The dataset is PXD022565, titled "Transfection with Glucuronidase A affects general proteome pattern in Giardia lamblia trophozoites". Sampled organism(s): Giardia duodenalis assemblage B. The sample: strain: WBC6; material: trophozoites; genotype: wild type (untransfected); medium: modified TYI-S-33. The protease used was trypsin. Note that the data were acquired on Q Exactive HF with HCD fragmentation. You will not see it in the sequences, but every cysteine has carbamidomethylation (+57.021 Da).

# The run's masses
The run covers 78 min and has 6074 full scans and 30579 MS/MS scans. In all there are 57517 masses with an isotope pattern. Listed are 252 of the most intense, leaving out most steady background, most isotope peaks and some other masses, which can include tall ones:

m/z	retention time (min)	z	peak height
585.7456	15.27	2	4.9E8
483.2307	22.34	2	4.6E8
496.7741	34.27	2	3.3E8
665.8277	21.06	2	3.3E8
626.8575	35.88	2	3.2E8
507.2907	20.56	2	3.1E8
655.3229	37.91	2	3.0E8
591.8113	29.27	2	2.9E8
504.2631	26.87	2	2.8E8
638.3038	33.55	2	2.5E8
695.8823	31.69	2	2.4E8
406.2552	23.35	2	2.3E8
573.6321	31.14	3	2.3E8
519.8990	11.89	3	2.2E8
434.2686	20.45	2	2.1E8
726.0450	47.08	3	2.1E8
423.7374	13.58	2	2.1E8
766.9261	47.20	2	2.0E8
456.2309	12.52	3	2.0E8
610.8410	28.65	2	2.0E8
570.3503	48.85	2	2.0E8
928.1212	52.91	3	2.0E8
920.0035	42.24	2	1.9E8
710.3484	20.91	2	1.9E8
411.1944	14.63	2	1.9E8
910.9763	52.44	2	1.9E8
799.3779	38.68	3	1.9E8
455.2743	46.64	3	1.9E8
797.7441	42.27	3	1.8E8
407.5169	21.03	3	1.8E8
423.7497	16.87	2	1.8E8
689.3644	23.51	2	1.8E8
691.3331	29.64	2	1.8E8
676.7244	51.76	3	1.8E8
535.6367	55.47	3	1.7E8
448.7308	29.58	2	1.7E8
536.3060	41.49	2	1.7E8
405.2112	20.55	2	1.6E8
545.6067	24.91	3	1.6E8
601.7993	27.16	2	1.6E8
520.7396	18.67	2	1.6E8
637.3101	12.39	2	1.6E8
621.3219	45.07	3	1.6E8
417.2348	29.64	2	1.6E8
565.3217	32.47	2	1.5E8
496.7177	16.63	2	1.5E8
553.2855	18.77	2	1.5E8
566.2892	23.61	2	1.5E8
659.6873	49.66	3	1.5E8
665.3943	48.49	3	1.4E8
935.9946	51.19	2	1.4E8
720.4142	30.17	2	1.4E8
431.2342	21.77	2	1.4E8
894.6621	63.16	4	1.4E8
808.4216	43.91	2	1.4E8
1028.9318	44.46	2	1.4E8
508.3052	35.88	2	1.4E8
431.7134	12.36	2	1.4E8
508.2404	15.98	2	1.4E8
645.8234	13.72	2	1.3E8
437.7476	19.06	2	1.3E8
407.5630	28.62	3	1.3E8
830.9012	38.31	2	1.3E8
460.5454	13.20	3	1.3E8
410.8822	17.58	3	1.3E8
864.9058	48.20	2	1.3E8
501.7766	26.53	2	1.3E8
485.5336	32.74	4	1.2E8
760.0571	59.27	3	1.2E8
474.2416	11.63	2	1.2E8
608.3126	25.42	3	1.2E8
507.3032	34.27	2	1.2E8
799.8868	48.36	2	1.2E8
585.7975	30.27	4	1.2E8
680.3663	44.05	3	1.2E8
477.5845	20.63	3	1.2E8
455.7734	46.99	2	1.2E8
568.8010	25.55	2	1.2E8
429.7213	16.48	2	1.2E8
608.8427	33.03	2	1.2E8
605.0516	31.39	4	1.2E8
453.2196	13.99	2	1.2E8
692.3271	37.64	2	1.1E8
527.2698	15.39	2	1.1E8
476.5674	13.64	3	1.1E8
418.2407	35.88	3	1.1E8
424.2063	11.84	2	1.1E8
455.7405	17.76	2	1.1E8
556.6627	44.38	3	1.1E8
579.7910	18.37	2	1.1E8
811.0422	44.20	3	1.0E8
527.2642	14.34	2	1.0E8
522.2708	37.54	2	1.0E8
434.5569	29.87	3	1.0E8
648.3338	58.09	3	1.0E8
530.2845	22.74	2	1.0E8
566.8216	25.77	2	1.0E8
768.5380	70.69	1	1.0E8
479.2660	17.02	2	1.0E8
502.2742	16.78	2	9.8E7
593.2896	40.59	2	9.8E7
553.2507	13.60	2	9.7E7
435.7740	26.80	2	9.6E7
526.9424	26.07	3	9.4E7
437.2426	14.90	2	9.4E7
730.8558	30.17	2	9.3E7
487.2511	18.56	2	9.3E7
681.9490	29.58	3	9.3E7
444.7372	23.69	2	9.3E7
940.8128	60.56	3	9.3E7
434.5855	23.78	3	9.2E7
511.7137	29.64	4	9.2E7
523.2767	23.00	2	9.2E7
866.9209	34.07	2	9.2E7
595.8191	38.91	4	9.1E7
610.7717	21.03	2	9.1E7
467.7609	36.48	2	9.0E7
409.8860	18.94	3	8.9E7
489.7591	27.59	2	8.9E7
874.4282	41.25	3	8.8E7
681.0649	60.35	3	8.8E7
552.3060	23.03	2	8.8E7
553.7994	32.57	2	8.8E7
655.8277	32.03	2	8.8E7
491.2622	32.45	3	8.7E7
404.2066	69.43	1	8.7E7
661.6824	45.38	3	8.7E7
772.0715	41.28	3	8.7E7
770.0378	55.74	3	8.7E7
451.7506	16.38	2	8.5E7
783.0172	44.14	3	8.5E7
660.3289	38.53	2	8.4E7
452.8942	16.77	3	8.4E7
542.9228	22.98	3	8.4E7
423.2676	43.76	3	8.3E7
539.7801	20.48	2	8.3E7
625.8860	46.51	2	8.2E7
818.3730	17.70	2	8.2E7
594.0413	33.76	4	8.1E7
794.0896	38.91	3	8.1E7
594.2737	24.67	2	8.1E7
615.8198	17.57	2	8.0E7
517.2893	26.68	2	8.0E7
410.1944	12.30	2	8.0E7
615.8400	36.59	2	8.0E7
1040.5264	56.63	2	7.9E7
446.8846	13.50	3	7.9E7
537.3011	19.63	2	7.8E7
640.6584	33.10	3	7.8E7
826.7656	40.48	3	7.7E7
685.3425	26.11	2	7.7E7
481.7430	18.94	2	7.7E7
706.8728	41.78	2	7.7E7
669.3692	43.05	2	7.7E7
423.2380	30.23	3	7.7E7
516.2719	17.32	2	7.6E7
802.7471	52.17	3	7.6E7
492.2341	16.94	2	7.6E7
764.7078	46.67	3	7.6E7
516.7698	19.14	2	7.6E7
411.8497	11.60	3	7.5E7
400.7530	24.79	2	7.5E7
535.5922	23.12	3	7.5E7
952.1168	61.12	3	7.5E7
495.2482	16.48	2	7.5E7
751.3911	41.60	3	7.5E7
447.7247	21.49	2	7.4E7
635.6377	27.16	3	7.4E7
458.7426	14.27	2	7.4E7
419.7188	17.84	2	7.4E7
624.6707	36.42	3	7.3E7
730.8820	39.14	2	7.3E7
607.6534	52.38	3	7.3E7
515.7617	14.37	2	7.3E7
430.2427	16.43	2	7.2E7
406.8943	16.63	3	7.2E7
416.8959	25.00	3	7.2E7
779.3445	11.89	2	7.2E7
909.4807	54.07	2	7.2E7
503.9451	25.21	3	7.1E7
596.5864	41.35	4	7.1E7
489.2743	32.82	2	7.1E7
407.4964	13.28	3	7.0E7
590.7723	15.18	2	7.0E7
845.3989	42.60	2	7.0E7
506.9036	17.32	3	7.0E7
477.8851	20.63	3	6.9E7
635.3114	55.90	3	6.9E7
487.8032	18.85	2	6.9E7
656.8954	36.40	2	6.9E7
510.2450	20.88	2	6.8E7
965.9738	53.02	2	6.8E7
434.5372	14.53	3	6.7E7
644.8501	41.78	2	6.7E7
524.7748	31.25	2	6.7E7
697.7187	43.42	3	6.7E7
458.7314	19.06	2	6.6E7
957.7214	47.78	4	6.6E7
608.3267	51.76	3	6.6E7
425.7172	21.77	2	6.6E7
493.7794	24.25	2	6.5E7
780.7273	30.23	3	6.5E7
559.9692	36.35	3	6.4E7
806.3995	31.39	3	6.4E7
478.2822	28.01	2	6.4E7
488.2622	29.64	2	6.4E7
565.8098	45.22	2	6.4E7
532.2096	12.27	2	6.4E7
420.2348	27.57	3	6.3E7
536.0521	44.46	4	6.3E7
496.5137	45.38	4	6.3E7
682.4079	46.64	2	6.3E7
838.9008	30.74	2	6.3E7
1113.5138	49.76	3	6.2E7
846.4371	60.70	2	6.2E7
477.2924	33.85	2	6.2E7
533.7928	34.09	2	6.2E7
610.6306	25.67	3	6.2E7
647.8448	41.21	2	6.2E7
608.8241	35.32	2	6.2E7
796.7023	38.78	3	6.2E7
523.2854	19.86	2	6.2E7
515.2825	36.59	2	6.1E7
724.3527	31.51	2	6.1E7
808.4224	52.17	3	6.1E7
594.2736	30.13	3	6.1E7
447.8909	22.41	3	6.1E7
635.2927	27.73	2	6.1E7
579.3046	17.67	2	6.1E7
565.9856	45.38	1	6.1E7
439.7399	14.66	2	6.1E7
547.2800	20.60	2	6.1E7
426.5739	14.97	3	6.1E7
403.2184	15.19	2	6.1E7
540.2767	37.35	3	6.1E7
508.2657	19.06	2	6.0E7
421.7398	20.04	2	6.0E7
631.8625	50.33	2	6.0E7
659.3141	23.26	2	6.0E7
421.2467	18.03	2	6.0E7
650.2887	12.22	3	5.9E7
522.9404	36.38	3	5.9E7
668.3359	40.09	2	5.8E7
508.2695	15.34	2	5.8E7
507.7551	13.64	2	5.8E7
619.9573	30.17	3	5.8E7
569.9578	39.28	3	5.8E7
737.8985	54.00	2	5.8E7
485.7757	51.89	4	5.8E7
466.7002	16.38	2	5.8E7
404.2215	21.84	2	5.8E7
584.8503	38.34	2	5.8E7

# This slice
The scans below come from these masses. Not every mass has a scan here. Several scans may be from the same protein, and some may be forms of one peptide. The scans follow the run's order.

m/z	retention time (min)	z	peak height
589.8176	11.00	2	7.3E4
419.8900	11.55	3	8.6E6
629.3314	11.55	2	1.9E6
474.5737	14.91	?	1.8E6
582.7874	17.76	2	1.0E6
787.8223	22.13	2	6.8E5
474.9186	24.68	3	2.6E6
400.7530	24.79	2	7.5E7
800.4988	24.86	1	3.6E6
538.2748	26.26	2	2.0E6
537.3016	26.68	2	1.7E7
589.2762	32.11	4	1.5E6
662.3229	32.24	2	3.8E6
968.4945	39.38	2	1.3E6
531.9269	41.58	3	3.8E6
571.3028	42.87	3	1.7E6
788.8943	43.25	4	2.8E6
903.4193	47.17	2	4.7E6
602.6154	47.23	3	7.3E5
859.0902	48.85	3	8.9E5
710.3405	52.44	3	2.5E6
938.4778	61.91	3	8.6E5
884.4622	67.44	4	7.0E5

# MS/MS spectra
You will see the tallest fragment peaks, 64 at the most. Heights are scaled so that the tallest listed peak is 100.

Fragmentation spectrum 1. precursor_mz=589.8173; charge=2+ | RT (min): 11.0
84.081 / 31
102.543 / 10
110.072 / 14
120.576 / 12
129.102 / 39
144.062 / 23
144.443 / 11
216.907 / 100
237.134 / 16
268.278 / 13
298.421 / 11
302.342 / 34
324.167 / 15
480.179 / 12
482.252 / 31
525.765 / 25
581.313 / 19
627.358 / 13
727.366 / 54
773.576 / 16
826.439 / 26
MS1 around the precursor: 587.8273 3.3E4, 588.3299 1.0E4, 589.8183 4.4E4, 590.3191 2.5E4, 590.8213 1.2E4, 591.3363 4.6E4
Top candidate: KSHVHSTTGPK [fairly high]
Assigned peaks: K-NH3 immonium 84.081, H immonium 110.072, y1-H2O+ 129.102, SHV internal 324.167, y9++ 482.252, y10++ 525.765, prec-NH3++ 581.313, y7+ 727.366, y8+ 826.439

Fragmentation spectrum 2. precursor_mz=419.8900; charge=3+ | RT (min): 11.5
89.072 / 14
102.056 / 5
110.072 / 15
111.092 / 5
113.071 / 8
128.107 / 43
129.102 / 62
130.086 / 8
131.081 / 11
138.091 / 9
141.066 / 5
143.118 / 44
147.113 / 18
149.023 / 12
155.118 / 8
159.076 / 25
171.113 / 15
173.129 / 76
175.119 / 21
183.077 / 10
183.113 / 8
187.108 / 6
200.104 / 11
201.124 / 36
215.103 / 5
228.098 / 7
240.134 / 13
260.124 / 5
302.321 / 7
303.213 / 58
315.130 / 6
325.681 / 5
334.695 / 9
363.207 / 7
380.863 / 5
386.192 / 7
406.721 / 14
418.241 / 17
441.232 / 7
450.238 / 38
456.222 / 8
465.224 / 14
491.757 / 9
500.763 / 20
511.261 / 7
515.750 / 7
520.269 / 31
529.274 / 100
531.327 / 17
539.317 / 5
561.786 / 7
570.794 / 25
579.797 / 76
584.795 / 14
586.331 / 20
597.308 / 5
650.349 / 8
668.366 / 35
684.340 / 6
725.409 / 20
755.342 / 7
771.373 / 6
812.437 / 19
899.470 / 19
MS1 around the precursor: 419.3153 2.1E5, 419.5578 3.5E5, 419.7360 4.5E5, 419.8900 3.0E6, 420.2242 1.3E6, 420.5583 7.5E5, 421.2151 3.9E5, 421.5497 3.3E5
Top candidate: VTGTSSGHIDRK [high]
Assigned peaks: H immonium 110.072, y1-H2O+ 129.102, y1-NH3+ 130.086, TG-CO internal 131.081, TG-H2O internal 141.066, y1+ 147.113, TG internal 159.076, a2+ 173.129, b2-H2O+ 183.113, b2+ 201.124, b3-H2O+ 240.134, TGT internal 260.124, y2+ 303.213, y5++ 334.695, y6++ 363.207, y7++ 406.721, y3+ 418.241, y8-H2O++ 441.232, y8++ 450.238, y9-H2O++ 491.757, y9++ 500.763, y10-H2O++ 520.269, y10++ 529.274, y4+ 531.327, y11-H2O++ 570.794, y11++ 579.797, y6+ 725.409, y7+ 812.437, y8+ 899.470

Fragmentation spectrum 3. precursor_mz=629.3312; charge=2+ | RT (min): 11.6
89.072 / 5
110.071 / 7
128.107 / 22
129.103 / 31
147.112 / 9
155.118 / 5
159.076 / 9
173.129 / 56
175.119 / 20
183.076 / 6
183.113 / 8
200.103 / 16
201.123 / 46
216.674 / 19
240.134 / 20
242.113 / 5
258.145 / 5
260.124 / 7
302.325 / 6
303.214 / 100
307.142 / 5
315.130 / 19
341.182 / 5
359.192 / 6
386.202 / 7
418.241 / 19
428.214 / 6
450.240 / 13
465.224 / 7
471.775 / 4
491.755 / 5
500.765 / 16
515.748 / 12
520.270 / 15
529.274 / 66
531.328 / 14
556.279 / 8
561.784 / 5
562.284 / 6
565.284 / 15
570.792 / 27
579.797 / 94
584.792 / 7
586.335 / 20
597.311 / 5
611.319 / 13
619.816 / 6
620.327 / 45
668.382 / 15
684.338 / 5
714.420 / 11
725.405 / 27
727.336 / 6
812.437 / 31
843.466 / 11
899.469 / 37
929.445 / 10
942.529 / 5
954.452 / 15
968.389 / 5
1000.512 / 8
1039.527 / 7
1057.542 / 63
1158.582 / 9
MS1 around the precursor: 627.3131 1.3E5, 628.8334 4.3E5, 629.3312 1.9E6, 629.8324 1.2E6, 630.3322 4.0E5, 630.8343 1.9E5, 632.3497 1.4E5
Same neutral mass as scan 2, in a different charge state and at about the same time. The peaks in common include scan 2's y4+, y6+, y7+, y8+, y8++, y9++, y10++ and y11++.
Top candidate: VTGTSSGHIDRK [high]
Assigned peaks: H immonium 110.071, y1-H2O+ 129.103, y1+ 147.112, TG internal 159.076, a2+ 173.129, b2-H2O+ 183.113, b2+ 201.123, b3-H2O+ 240.134, TGT-H2O internal 242.113, b3+ 258.145, TGT internal 260.124, y2+ 303.214, b4-H2O+ 341.182, b4+ 359.192, y3+ 418.241, b5-H2O+ 428.214, y8++ 450.240, y9-H2O++ 491.755, y9++ 500.765, y10-H2O++ 520.270, y10++ 529.274, y4+ 531.328, b11++ 556.279, y11-H2O++ 570.792, y11++ 579.797, prec-H2O++ 620.327, y5+ 668.382, y6+ 725.405, b8+ 727.336, y7+ 812.437, y8+ 899.469, y9+ 1000.512, y10-H2O+ 1039.527, y10+ 1057.542, y11+ 1158.582

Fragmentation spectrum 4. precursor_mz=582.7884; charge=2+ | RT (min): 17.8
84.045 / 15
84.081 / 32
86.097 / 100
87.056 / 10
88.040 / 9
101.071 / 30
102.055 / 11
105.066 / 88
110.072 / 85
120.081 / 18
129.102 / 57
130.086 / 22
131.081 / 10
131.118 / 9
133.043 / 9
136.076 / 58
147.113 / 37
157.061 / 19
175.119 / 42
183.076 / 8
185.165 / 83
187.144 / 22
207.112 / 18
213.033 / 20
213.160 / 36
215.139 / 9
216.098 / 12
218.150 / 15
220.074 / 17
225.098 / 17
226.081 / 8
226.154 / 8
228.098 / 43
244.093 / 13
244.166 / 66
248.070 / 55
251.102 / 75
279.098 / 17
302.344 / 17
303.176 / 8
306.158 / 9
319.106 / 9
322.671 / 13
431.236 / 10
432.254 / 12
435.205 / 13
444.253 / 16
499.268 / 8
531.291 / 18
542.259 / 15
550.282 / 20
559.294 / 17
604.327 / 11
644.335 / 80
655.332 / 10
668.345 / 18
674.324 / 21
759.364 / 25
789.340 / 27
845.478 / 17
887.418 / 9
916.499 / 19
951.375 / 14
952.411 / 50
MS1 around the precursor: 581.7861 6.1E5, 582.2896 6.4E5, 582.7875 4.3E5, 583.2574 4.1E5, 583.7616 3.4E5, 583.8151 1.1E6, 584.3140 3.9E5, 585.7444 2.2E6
Top candidate: LVYDDQGAQR [high]
Assigned peaks: Q-NH3 immonium 84.045, L/I immonium 86.097, D immonium 88.040, Q immonium 101.071, Y immonium 136.076, y1+ 175.119, a2+ 185.165, b2+ 213.160, y2+ 303.176, y4+ 431.236, y5+ 559.294, y6+ 674.324, y8+ 952.411
Likely also present: DYQDPDSVAR, 2+, precursor 583.26. Ions: b2+ 279.098, y4+ 432.254, y6+ 644.335, y7+ 759.364, y8+ 887.418

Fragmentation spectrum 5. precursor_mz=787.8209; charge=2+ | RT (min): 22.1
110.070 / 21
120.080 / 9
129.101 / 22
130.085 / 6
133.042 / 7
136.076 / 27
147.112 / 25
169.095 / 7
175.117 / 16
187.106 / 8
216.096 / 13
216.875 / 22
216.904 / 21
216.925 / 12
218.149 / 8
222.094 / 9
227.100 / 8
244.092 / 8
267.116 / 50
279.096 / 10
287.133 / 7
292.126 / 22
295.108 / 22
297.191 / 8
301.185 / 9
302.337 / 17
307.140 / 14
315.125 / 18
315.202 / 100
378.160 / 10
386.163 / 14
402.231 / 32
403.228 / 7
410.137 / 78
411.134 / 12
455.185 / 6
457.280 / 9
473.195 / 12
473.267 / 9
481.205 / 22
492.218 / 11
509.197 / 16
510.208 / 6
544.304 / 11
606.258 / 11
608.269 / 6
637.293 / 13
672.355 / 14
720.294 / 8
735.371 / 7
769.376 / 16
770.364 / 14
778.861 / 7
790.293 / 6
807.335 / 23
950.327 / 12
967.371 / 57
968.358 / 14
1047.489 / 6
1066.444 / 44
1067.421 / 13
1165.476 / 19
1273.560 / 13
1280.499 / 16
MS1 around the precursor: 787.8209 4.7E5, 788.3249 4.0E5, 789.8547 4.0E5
Top candidate: MYDVVCSNNGQCK [high]
Assigned peaks: y1-H2O+ 129.101, y1-NH3+ 130.085, C(cam) immonium 133.042, Y immonium 136.076, y1+ 147.112, a2+ 267.116, b2+ 295.108, y2+ 307.140, YDV internal 378.160, b3+ 410.137, a4+ 481.205, y4+ 492.218, b4+ 509.197, y5+ 606.258, b5+ 608.269, y6+ 720.294, y7-NH3+ 790.293, y7+ 807.335, y8-NH3+ 950.327, y8+ 967.371, y9+ 1066.444, y10+ 1165.476, y11+ 1280.499

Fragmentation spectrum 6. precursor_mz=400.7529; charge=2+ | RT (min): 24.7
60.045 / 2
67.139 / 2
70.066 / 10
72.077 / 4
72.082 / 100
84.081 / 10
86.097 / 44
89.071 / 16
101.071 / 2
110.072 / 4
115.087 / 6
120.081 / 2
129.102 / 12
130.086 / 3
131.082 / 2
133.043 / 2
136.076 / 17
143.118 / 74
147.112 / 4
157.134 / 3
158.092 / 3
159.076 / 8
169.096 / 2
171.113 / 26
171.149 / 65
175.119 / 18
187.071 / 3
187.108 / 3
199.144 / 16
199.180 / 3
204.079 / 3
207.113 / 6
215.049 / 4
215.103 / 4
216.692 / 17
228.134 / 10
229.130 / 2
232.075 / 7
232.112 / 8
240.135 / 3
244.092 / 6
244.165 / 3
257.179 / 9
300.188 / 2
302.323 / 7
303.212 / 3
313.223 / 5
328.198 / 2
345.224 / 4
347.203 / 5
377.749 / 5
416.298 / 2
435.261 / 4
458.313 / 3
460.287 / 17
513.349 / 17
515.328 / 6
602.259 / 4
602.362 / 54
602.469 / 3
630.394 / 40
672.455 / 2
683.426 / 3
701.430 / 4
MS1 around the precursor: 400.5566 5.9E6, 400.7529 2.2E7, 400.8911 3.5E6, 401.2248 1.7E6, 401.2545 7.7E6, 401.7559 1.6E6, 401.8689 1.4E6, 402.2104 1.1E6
Top candidate: VVSGLGLR [fairly high]
Assigned peaks: S immonium 60.045, V immonium 72.082, L/I immonium 86.097, y1-NH3+ 158.092, VS-H2O internal 169.096, a2+ 171.149, y1+ 175.119, VS internal 187.108, b2+ 199.144, y3-NH3+ 328.198, y3+ 345.224, y4+ 458.313, y5+ 515.328, y6+ 602.362, y7-H2O+ 683.426, y7+ 701.430
Likely also present: AVGILTAR, 2+, precursor 400.75. Ions: b2+ 171.113, b3+ 228.134, y3+ 347.203, y4+ 460.287, y6+ 630.394

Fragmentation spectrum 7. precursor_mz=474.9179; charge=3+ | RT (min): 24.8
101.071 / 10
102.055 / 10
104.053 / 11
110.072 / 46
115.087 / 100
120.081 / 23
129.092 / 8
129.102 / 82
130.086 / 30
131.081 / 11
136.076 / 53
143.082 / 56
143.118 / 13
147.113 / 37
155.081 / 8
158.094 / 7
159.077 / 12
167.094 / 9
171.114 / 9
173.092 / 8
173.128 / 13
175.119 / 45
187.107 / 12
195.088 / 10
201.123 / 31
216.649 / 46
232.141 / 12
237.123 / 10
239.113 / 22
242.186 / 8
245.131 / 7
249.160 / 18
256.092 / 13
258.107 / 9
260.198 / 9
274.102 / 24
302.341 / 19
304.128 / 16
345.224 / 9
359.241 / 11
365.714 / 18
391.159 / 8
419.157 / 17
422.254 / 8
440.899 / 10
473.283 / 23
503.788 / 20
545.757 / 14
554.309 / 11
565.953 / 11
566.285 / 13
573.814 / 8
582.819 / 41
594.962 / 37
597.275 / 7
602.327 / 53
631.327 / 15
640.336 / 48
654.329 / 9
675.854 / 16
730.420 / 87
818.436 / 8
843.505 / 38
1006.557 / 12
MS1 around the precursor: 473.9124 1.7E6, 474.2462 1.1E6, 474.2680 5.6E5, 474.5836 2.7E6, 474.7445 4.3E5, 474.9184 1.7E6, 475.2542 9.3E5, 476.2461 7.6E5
Top candidate: AADGTYIKEQLGR selected as M+1 [high]
Assigned peaks: Q immonium 101.071, E immonium 102.055, a2+ 115.087, GT-CO internal 131.081, Y immonium 136.076, b2+ 143.082, LG-CO internal 143.118, y1-NH3+ 158.094, GT internal 159.077, LG internal 171.114, y1+ 175.119, y2+ 232.141, IK internal 242.186, DGT-H2O internal 256.092, b3+ 258.107, DGT internal 274.102, y3+ 345.224, y6++ 365.714, y7++ 422.254, y4+ 473.283, y8++ 503.788, y9++ 554.309, y10-H2O++ 573.814, y10++ 582.819, y5+ 602.327, y11-H2O++ 631.327, y11++ 640.336, y12++ 675.854, y6+ 730.420, y7+ 843.505

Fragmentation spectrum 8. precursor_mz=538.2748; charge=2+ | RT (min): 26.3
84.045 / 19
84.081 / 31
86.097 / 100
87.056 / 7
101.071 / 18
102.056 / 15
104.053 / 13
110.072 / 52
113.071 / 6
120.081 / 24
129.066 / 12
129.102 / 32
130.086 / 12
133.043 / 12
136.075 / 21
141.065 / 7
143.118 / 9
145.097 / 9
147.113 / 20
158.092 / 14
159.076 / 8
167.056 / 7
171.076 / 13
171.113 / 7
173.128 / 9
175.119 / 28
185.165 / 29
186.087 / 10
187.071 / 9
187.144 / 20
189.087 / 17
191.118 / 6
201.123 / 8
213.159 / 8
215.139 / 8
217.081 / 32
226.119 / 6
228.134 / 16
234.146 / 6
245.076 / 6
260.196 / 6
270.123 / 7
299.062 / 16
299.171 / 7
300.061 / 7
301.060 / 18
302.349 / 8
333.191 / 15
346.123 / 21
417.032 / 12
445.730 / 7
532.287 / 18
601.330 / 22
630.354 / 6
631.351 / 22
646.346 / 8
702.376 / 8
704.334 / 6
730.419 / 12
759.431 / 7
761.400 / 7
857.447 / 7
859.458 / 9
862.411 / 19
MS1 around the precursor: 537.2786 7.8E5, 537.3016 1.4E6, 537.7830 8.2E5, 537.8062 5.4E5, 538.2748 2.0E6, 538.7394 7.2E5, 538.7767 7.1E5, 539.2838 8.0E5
Top candidate: TDEVVAQWK [high]
Assigned peaks: E-H2O immonium 84.045, K-NH3 immonium 84.081, Q immonium 101.071, E immonium 102.056, y1-H2O+ 129.102, y1-NH3+ 130.086, y1+ 147.113, a2+ 189.087, b2+ 217.081, y2+ 333.191, b3+ 346.123, y4+ 532.287, y5+ 631.351, y6+ 730.419, y7+ 859.458

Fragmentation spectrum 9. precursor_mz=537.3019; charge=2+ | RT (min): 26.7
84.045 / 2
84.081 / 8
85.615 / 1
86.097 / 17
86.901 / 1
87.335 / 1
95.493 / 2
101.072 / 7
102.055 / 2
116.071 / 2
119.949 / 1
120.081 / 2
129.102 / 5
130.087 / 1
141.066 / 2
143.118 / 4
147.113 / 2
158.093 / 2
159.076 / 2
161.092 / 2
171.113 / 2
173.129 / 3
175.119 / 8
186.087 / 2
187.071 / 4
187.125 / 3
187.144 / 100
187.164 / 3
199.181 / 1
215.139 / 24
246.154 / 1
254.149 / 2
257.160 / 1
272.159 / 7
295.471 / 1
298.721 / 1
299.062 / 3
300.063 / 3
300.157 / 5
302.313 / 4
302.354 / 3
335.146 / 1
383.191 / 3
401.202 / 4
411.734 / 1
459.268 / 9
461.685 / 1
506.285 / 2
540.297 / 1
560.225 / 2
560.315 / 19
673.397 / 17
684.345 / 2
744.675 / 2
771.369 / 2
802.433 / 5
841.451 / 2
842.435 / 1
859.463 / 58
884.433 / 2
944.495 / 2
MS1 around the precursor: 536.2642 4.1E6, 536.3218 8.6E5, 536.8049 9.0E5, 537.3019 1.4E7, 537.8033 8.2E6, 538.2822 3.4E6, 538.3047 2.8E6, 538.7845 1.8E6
Top candidate: TLGELTGQVR [high]
Assigned peaks: E-H2O immonium 84.045, L/I immonium 86.097, Q immonium 101.072, E immonium 102.055, TG-H2O internal 141.066, LG-CO internal 143.118, y1-NH3+ 158.093, TG internal 159.076, LG internal 171.113, y1+ 175.119, GQ internal 186.087, GE internal 187.071, a2+ 187.144, b2+ 215.139, b3-H2O+ 254.149, y2-NH3+ 257.160, b3+ 272.159, LGE internal 300.157, b4-H2O+ 383.191, b4+ 401.202, y4+ 459.268, y5+ 560.315, y6+ 673.397, y7+ 802.433, y8-H2O+ 841.451, y8-NH3+ 842.435, y8+ 859.463

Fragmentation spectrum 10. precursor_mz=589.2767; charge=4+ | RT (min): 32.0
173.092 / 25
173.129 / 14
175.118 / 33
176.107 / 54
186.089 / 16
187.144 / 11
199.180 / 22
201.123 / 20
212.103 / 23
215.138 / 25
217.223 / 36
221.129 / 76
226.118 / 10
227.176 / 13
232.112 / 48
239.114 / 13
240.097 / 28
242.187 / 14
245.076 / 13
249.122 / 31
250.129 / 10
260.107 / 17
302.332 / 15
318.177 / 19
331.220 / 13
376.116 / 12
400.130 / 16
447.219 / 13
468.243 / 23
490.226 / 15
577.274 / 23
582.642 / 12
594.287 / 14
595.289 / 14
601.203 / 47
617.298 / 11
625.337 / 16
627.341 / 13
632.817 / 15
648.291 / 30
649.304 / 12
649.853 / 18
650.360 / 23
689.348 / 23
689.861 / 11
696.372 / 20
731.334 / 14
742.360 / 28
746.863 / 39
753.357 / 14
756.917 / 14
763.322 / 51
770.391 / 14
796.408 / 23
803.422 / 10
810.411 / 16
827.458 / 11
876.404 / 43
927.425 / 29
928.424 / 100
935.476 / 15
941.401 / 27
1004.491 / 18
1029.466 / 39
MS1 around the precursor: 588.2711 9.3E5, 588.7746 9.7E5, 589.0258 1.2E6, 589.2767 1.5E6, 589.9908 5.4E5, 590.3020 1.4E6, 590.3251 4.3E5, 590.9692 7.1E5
Top candidate: QQCSDLKDEMIKLDSANNDK selected as M+2 [fairly high]
Assigned peaks: b2-H2O+ 239.114, b2-NH3+ 240.097, DEM internal 376.116, b3-NH3+ 400.130, y4+ 490.226, b5-H2O+ 601.203, y6+ 648.291, y12++ 689.348, y13++ 746.863, y7+ 763.322, y8+ 876.404, y9+ 1004.491

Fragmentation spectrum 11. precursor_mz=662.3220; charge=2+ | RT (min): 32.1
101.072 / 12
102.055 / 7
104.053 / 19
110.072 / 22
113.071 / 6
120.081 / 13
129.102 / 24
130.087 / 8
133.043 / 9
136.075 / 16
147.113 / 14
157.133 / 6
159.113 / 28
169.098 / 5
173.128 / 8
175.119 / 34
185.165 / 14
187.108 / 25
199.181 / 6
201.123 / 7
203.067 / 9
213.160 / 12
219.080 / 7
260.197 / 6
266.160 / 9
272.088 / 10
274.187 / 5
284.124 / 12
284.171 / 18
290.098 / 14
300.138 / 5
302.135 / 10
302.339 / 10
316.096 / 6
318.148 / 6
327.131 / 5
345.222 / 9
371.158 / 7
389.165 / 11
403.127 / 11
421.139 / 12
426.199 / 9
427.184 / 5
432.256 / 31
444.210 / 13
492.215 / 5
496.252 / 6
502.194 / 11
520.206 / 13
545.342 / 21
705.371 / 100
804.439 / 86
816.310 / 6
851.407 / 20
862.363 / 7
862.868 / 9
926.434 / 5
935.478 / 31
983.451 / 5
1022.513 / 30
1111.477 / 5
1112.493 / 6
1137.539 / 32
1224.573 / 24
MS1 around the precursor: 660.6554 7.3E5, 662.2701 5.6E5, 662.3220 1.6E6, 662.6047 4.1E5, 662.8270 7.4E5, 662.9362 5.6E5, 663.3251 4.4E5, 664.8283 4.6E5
Top candidate: VSDSMVCISAVR [high]
Assigned peaks: M immonium 104.053, C(cam) immonium 133.043, a2+ 159.113, b2-H2O+ 169.098, IS-CO internal 173.128, y1+ 175.119, b2+ 187.108, IS internal 201.123, SD internal 203.067, SM internal 219.080, SDS-H2O internal 272.088, y2+ 274.187, b3-H2O+ 284.124, SDS internal 290.098, SMV-H2O internal 300.138, b3+ 302.135, SMV internal 318.148, y3+ 345.222, b4-H2O+ 371.158, b4+ 389.165, SDSM internal 421.139, y4+ 432.256, a5+ 492.215, b5-H2O+ 502.194, b5+ 520.206, y5+ 545.342, y6+ 705.371, y7+ 804.439, y8+ 935.478, y9+ 1022.513, y10+ 1137.539, y11+ 1224.573

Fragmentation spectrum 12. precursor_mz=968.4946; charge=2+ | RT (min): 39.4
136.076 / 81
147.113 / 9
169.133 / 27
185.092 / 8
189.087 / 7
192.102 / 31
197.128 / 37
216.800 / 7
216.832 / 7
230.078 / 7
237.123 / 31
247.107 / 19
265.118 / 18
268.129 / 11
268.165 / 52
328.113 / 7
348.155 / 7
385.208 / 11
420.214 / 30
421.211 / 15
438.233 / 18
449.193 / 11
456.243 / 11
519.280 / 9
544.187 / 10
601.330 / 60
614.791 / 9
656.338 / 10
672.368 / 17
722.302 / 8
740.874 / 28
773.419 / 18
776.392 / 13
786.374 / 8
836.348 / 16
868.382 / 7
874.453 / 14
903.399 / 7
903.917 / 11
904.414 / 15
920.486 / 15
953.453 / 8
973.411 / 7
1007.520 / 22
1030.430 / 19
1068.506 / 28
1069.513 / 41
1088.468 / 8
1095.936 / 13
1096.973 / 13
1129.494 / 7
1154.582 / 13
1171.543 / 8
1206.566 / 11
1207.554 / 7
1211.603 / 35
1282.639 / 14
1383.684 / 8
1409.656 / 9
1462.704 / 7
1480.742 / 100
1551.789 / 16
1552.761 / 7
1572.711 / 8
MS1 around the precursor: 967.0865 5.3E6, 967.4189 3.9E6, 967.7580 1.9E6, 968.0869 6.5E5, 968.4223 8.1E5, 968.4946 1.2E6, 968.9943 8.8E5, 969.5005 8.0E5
Top candidate: STPVAPTAGFSFTAPQTGAK [high]
Assigned peaks: y1+ 147.113, b2+ 189.087, b3-H2O+ 268.129, PVA internal 268.165, b4+ 385.208, b5-H2O+ 438.233, b5+ 456.243, y6+ 601.330, y7+ 672.368, y15++ 740.874, y8+ 773.419, y16++ 776.392, y18++ 874.453, y9+ 920.486, y10+ 1007.520, y11+ 1154.582, y12+ 1211.603, y13+ 1282.639, y14+ 1383.684, y15+ 1480.742, y16+ 1551.789

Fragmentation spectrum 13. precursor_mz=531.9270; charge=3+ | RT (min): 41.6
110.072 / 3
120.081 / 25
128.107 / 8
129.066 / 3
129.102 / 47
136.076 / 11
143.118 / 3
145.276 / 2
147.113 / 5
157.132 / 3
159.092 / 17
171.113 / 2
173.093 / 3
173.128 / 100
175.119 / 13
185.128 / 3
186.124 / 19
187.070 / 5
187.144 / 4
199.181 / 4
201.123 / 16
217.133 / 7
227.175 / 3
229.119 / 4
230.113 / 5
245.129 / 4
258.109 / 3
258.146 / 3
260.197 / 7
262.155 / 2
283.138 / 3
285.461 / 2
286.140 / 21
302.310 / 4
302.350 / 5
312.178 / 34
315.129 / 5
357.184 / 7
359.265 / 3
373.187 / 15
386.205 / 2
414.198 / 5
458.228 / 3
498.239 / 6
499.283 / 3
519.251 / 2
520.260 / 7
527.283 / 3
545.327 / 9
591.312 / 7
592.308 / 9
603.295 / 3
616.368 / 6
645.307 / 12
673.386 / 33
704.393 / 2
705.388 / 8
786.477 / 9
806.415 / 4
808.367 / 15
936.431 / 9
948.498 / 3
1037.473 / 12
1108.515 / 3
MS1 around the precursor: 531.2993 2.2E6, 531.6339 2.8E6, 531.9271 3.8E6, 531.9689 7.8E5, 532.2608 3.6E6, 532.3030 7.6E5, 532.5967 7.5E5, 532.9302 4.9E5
Top candidate: SIGDLATQYFADHR [high]
Assigned peaks: H immonium 110.072, F immonium 120.081, Y immonium 136.076, IG-CO internal 143.118, LA-CO internal 157.132, IG internal 171.113, AT internal 173.093, a2+ 173.128, y1+ 175.119, LA internal 185.128, AD internal 187.070, b2+ 201.123, DL internal 229.119, TQ internal 230.113, b3+ 258.146, IGD internal 286.140, y2+ 312.178, y4+ 498.239, y8++ 519.251, y5+ 645.307, y6+ 808.367, y7+ 936.431, y8+ 1037.473, y9+ 1108.515

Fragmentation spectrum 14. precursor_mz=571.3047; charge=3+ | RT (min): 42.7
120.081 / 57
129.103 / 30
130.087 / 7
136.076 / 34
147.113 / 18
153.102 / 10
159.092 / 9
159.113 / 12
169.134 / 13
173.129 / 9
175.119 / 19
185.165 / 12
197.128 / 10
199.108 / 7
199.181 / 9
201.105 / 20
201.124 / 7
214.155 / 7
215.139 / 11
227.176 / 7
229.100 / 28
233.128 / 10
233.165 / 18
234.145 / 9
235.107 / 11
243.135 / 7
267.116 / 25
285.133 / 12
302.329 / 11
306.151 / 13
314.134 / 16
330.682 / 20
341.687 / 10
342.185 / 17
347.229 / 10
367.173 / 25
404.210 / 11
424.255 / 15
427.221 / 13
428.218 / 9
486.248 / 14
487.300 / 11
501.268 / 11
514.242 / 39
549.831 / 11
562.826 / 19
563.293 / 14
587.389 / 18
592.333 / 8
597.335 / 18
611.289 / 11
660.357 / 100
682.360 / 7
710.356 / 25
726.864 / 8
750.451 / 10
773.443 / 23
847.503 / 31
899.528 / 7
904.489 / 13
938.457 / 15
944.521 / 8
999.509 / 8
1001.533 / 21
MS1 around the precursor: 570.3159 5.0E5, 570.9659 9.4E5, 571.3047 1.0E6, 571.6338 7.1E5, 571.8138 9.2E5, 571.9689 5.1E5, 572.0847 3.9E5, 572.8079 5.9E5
Top candidate: TQHFPVPMLPSELSK selected as M+1 [high]
Assigned peaks: F immonium 120.081, y1-H2O+ 129.103, y1-NH3+ 130.087, y1+ 147.113, PV-CO internal 169.134, LS-CO internal 173.129, PV internal 197.128, PM-CO internal 201.105, LS internal 201.124, EL-CO internal 215.139, PM internal 229.100, y2+ 234.145, EL internal 243.135, HF internal 285.133, b5++ 306.151, PSE internal 314.134, y6++ 330.682, PML internal 342.185, y3+ 347.229, b3+ 367.173, b7++ 404.210, LPSE internal 427.221, a4+ 486.248, y9++ 501.268, b4+ 514.242, b5+ 611.289, y6+ 660.357, b6+ 710.356, y7+ 773.443, y8+ 904.489, b8+ 938.457, y9+ 1001.533

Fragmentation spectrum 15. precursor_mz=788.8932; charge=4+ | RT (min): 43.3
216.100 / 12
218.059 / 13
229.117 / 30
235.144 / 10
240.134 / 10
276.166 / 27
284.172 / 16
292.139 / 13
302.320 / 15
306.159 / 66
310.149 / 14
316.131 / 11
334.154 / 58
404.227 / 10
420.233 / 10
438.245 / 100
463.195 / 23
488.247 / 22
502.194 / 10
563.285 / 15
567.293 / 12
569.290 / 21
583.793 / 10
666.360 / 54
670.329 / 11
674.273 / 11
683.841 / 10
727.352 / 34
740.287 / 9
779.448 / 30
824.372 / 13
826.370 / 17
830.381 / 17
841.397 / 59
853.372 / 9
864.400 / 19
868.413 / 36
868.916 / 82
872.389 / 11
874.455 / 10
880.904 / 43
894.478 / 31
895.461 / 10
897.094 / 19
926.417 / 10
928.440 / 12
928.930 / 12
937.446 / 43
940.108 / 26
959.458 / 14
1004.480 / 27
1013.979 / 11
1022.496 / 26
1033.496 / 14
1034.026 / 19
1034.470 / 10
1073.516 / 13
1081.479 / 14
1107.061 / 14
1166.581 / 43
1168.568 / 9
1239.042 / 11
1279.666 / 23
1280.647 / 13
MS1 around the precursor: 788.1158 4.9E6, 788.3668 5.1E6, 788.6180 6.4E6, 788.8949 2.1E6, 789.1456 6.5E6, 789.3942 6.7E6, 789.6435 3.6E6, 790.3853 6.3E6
Top candidate: KQFYVIDSQGLLTADRDDFVNGTMPGHK [high]
Assigned peaks: SQ internal 216.100, ID internal 229.117, b2-NH3+ 240.134, y2+ 284.172, PGH internal 292.139, b3+ 404.227, y4-H2O+ 420.233, y4+ 438.245, b4+ 567.293, y5+ 569.290, b10++ 583.793, b5+ 666.360, y6+ 670.329, y7+ 727.352, b6+ 779.448, y8-NH3+ 824.372, y15++ 830.381, y8+ 841.397, y16-NH3++ 872.389, y16++ 880.904, b7+ 894.478, y17-H2O++ 928.440, y17-NH3++ 928.930, y17++ 937.446, y19-NH3++ 1013.979, y19++ 1022.496, b18++ 1033.496, b19++ 1107.061, b10+ 1166.581, b11+ 1279.666

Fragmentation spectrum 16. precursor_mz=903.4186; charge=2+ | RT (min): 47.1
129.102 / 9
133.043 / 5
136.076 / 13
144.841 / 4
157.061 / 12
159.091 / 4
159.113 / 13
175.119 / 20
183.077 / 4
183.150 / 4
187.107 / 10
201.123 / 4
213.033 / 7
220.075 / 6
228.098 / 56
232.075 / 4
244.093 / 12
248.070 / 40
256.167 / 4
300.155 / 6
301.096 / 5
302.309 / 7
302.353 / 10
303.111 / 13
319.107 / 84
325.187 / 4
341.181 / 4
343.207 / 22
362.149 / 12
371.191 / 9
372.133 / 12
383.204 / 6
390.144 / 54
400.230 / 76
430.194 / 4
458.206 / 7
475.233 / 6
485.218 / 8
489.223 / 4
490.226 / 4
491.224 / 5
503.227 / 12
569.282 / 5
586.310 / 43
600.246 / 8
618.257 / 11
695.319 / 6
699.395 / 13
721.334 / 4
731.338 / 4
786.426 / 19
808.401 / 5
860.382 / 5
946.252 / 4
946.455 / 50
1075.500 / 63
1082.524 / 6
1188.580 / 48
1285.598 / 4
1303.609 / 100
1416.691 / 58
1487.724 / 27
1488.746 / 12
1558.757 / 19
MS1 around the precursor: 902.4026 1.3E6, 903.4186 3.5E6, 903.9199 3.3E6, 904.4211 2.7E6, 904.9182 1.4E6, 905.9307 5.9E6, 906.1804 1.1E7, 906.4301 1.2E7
Top candidate: SCAALDLECSLWGPAR [high]
Assigned peaks: C(cam) immonium 133.043, W immonium 159.091, y1+ 175.119, SL internal 201.123, a2+ 220.075, CA internal 232.075, b2+ 248.070, AAL internal 256.167, ALD internal 300.155, b3-H2O+ 301.096, CAA internal 303.111, b3+ 319.107, y3+ 343.207, a4+ 362.149, AALD internal 371.191, b4-H2O+ 372.133, y4-NH3+ 383.204, b4+ 390.144, y4+ 400.230, a5+ 475.233, b5-H2O+ 485.218, b5+ 503.227, y5-NH3+ 569.282, y5+ 586.310, b6-H2O+ 600.246, b6+ 618.257, y6+ 699.395, b7+ 731.338, y7+ 786.426, b8+ 860.382, y8+ 946.455, y9+ 1075.500, y10+ 1188.580, y11-H2O+ 1285.598, y11+ 1303.609, y12+ 1416.691, y13+ 1487.724, y14+ 1558.757

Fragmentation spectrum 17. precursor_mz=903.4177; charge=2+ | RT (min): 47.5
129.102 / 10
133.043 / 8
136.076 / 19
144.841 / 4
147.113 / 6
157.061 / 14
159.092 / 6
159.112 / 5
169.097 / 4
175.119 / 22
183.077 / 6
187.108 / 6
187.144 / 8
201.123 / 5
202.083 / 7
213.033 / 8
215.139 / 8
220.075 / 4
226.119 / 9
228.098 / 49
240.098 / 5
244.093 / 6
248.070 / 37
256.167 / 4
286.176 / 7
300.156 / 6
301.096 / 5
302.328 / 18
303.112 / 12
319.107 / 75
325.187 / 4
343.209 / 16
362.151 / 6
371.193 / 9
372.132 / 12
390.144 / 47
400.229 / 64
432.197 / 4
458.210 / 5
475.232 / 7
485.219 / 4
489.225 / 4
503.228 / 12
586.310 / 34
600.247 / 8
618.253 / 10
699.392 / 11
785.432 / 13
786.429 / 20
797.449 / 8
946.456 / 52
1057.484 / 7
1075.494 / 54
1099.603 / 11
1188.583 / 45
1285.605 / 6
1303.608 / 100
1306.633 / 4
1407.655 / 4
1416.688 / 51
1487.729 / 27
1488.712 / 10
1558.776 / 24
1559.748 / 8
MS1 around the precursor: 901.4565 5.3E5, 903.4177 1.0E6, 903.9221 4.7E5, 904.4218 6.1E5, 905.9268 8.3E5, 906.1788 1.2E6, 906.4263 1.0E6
Same precursor as scan 16 and at about the same time. Shared peaks include that scan's y7+, y8+, y9+, y10+, y11+, y12+, y13+ and y14+.
Top candidate: SCAALDLECSLWGPAR [high]
Assigned peaks: C(cam) immonium 133.043, W immonium 159.092, PA internal 169.097, y1+ 175.119, SL internal 201.123, a2+ 220.075, GPA internal 226.119, b2+ 248.070, AAL internal 256.167, ALD internal 300.156, b3-H2O+ 301.096, CAA internal 303.112, b3+ 319.107, y3+ 343.209, a4+ 362.151, AALD internal 371.193, b4-H2O+ 372.132, b4+ 390.144, y4+ 400.229, a5+ 475.232, b5-H2O+ 485.219, b5+ 503.228, y5+ 586.310, b6-H2O+ 600.247, b6+ 618.253, y6+ 699.392, y7+ 786.429, y8+ 946.456, y9-H2O+ 1057.484, y9+ 1075.494, y10+ 1188.583, y11-H2O+ 1285.605, y11+ 1303.608, y12+ 1416.688, y13+ 1487.729, y14+ 1558.776

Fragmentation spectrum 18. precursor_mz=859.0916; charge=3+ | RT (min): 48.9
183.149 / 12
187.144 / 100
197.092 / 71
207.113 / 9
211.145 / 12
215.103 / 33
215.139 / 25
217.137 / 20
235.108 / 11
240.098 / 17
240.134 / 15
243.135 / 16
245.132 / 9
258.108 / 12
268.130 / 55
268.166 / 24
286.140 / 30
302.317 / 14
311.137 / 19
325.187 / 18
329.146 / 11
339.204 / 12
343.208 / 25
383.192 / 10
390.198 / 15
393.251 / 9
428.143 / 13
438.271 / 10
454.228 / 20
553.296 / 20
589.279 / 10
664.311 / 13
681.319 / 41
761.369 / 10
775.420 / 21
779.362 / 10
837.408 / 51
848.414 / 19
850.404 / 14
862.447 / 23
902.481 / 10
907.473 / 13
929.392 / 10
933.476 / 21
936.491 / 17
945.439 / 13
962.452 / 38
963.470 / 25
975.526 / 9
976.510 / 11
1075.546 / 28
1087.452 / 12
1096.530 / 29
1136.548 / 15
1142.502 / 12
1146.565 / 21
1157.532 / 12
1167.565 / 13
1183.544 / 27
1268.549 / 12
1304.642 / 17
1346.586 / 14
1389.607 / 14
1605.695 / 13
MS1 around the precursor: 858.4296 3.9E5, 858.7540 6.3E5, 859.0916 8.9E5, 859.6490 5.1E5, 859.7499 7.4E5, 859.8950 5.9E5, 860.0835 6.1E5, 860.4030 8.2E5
Top candidate: ESNDVTEATPLISAALNSNETELR selected as M+1 [fairly high]
Assigned peaks: b4-H2O+ 428.143, y6+ 761.369, y7+ 848.414, b9-H2O+ 929.392, y8-NH3+ 945.439, y8+ 962.452, y9+ 1075.546, y10+ 1146.565, b11+ 1157.532, y12+ 1304.642

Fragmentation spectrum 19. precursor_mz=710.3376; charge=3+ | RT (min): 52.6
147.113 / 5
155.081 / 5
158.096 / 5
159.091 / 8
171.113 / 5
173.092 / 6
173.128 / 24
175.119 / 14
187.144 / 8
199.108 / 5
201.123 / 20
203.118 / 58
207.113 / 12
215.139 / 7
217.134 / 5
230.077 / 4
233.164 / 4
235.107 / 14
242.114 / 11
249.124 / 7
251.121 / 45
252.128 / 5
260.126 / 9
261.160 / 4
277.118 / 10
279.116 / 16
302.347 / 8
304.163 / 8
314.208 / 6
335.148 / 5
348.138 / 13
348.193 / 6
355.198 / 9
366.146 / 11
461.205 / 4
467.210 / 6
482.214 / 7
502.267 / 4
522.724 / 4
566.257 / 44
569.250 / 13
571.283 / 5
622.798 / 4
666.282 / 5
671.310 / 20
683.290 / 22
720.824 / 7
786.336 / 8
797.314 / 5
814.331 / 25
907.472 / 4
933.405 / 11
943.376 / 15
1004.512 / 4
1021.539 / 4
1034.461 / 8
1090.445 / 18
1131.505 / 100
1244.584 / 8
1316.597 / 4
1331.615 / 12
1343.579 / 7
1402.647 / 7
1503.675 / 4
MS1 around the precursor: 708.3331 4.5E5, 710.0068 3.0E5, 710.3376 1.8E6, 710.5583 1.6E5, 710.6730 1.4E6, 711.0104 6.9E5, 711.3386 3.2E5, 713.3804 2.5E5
Top candidate: FMSFLTASLPTFDTHEER [high]
Assigned peaks: TA-H2O internal 155.081, PT-CO internal 171.113, TA internal 173.092, SL-CO internal 173.128, y1+ 175.119, LT-CO internal 187.144, PT internal 199.108, SL internal 201.123, SF-CO internal 207.113, LT internal 215.139, FL-CO internal 233.164, SF internal 235.107, TAS-H2O internal 242.114, TF internal 249.124, a2+ 251.121, TAS internal 260.126, FL internal 261.160, b2+ 279.116, y2+ 304.163, b3-H2O+ 348.138, SFL internal 348.193, b3+ 366.146, PTFD internal 461.205, y7++ 467.210, y9++ 566.257, y10++ 622.798, y5+ 671.310, y6+ 786.336, y7+ 933.405, y8+ 1034.461, y9+ 1131.505, y10+ 1244.584, y11+ 1331.615, y12+ 1402.647

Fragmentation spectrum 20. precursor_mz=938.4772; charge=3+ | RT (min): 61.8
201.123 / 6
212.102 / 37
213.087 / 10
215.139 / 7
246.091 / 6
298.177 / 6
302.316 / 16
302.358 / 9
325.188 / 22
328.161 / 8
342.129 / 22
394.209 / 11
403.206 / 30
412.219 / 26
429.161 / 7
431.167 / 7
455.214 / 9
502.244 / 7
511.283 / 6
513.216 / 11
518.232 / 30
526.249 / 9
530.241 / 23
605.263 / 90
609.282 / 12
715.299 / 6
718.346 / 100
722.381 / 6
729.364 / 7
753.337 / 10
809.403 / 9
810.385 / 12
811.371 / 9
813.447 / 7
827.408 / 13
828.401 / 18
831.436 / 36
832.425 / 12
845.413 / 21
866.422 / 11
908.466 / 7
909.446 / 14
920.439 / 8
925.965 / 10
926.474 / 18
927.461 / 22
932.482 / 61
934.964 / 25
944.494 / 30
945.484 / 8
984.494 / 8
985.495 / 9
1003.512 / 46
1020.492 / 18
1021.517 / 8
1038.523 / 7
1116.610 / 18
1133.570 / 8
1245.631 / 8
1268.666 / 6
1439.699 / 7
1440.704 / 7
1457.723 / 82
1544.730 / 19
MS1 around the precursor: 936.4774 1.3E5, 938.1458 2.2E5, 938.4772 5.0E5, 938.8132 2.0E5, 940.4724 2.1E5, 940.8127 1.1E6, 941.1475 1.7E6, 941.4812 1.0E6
Top candidate: no peptide assigned

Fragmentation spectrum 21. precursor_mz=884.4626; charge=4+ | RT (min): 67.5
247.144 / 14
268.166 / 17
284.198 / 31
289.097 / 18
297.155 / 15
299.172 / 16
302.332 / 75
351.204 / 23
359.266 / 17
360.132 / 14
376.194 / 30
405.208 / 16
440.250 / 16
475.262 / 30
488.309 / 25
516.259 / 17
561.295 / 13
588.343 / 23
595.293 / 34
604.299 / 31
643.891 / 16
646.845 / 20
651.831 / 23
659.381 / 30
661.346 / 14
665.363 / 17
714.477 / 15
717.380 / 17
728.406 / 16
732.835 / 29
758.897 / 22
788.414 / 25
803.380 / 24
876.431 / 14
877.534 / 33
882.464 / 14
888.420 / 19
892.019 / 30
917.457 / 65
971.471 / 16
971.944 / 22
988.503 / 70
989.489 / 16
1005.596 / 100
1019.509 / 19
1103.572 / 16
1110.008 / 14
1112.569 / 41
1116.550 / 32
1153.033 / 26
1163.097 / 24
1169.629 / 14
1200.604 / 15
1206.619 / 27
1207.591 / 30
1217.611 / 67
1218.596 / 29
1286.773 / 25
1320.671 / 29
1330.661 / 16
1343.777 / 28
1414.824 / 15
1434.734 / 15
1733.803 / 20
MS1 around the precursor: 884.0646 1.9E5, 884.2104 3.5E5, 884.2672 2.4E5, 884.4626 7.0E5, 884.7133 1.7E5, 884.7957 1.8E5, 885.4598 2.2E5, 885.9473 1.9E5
Top candidate: unassigned

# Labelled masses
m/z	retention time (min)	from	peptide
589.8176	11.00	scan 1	KSHVHSTTGPK
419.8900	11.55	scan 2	VTGTSSGHIDRK
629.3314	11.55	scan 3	VTGTSSGHIDRK
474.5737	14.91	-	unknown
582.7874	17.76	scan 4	LVYDDQGAQR
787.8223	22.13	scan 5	MYDVVCSNNGQCK
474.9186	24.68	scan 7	AADGTYIKEQLGR selected as M+1
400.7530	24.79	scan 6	VVSGLGLR
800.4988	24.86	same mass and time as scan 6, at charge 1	VVSGLGLR
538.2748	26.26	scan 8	TDEVVAQWK
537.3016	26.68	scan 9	TLGELTGQVR
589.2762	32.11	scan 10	QQCSDLKDEMIKLDSANNDK selected as M+2
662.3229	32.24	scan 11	VSDSMVCISAVR
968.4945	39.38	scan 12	STPVAPTAGFSFTAPQTGAK
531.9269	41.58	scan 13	SIGDLATQYFADHR
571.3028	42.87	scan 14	TQHFPVPMLPSELSK selected as M+1
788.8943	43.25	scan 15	KQFYVIDSQGLLTADRDDFVNGTMPGHK
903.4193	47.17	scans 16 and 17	SCAALDLECSLWGPAR
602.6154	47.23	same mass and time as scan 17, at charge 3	SCAALDLECSLWGPAR
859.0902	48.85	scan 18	ESNDVTEATPLISAALNSNETELR selected as M+1
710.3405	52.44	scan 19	FMSFLTASLPTFDTHEER
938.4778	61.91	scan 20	unknown
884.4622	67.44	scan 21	unknown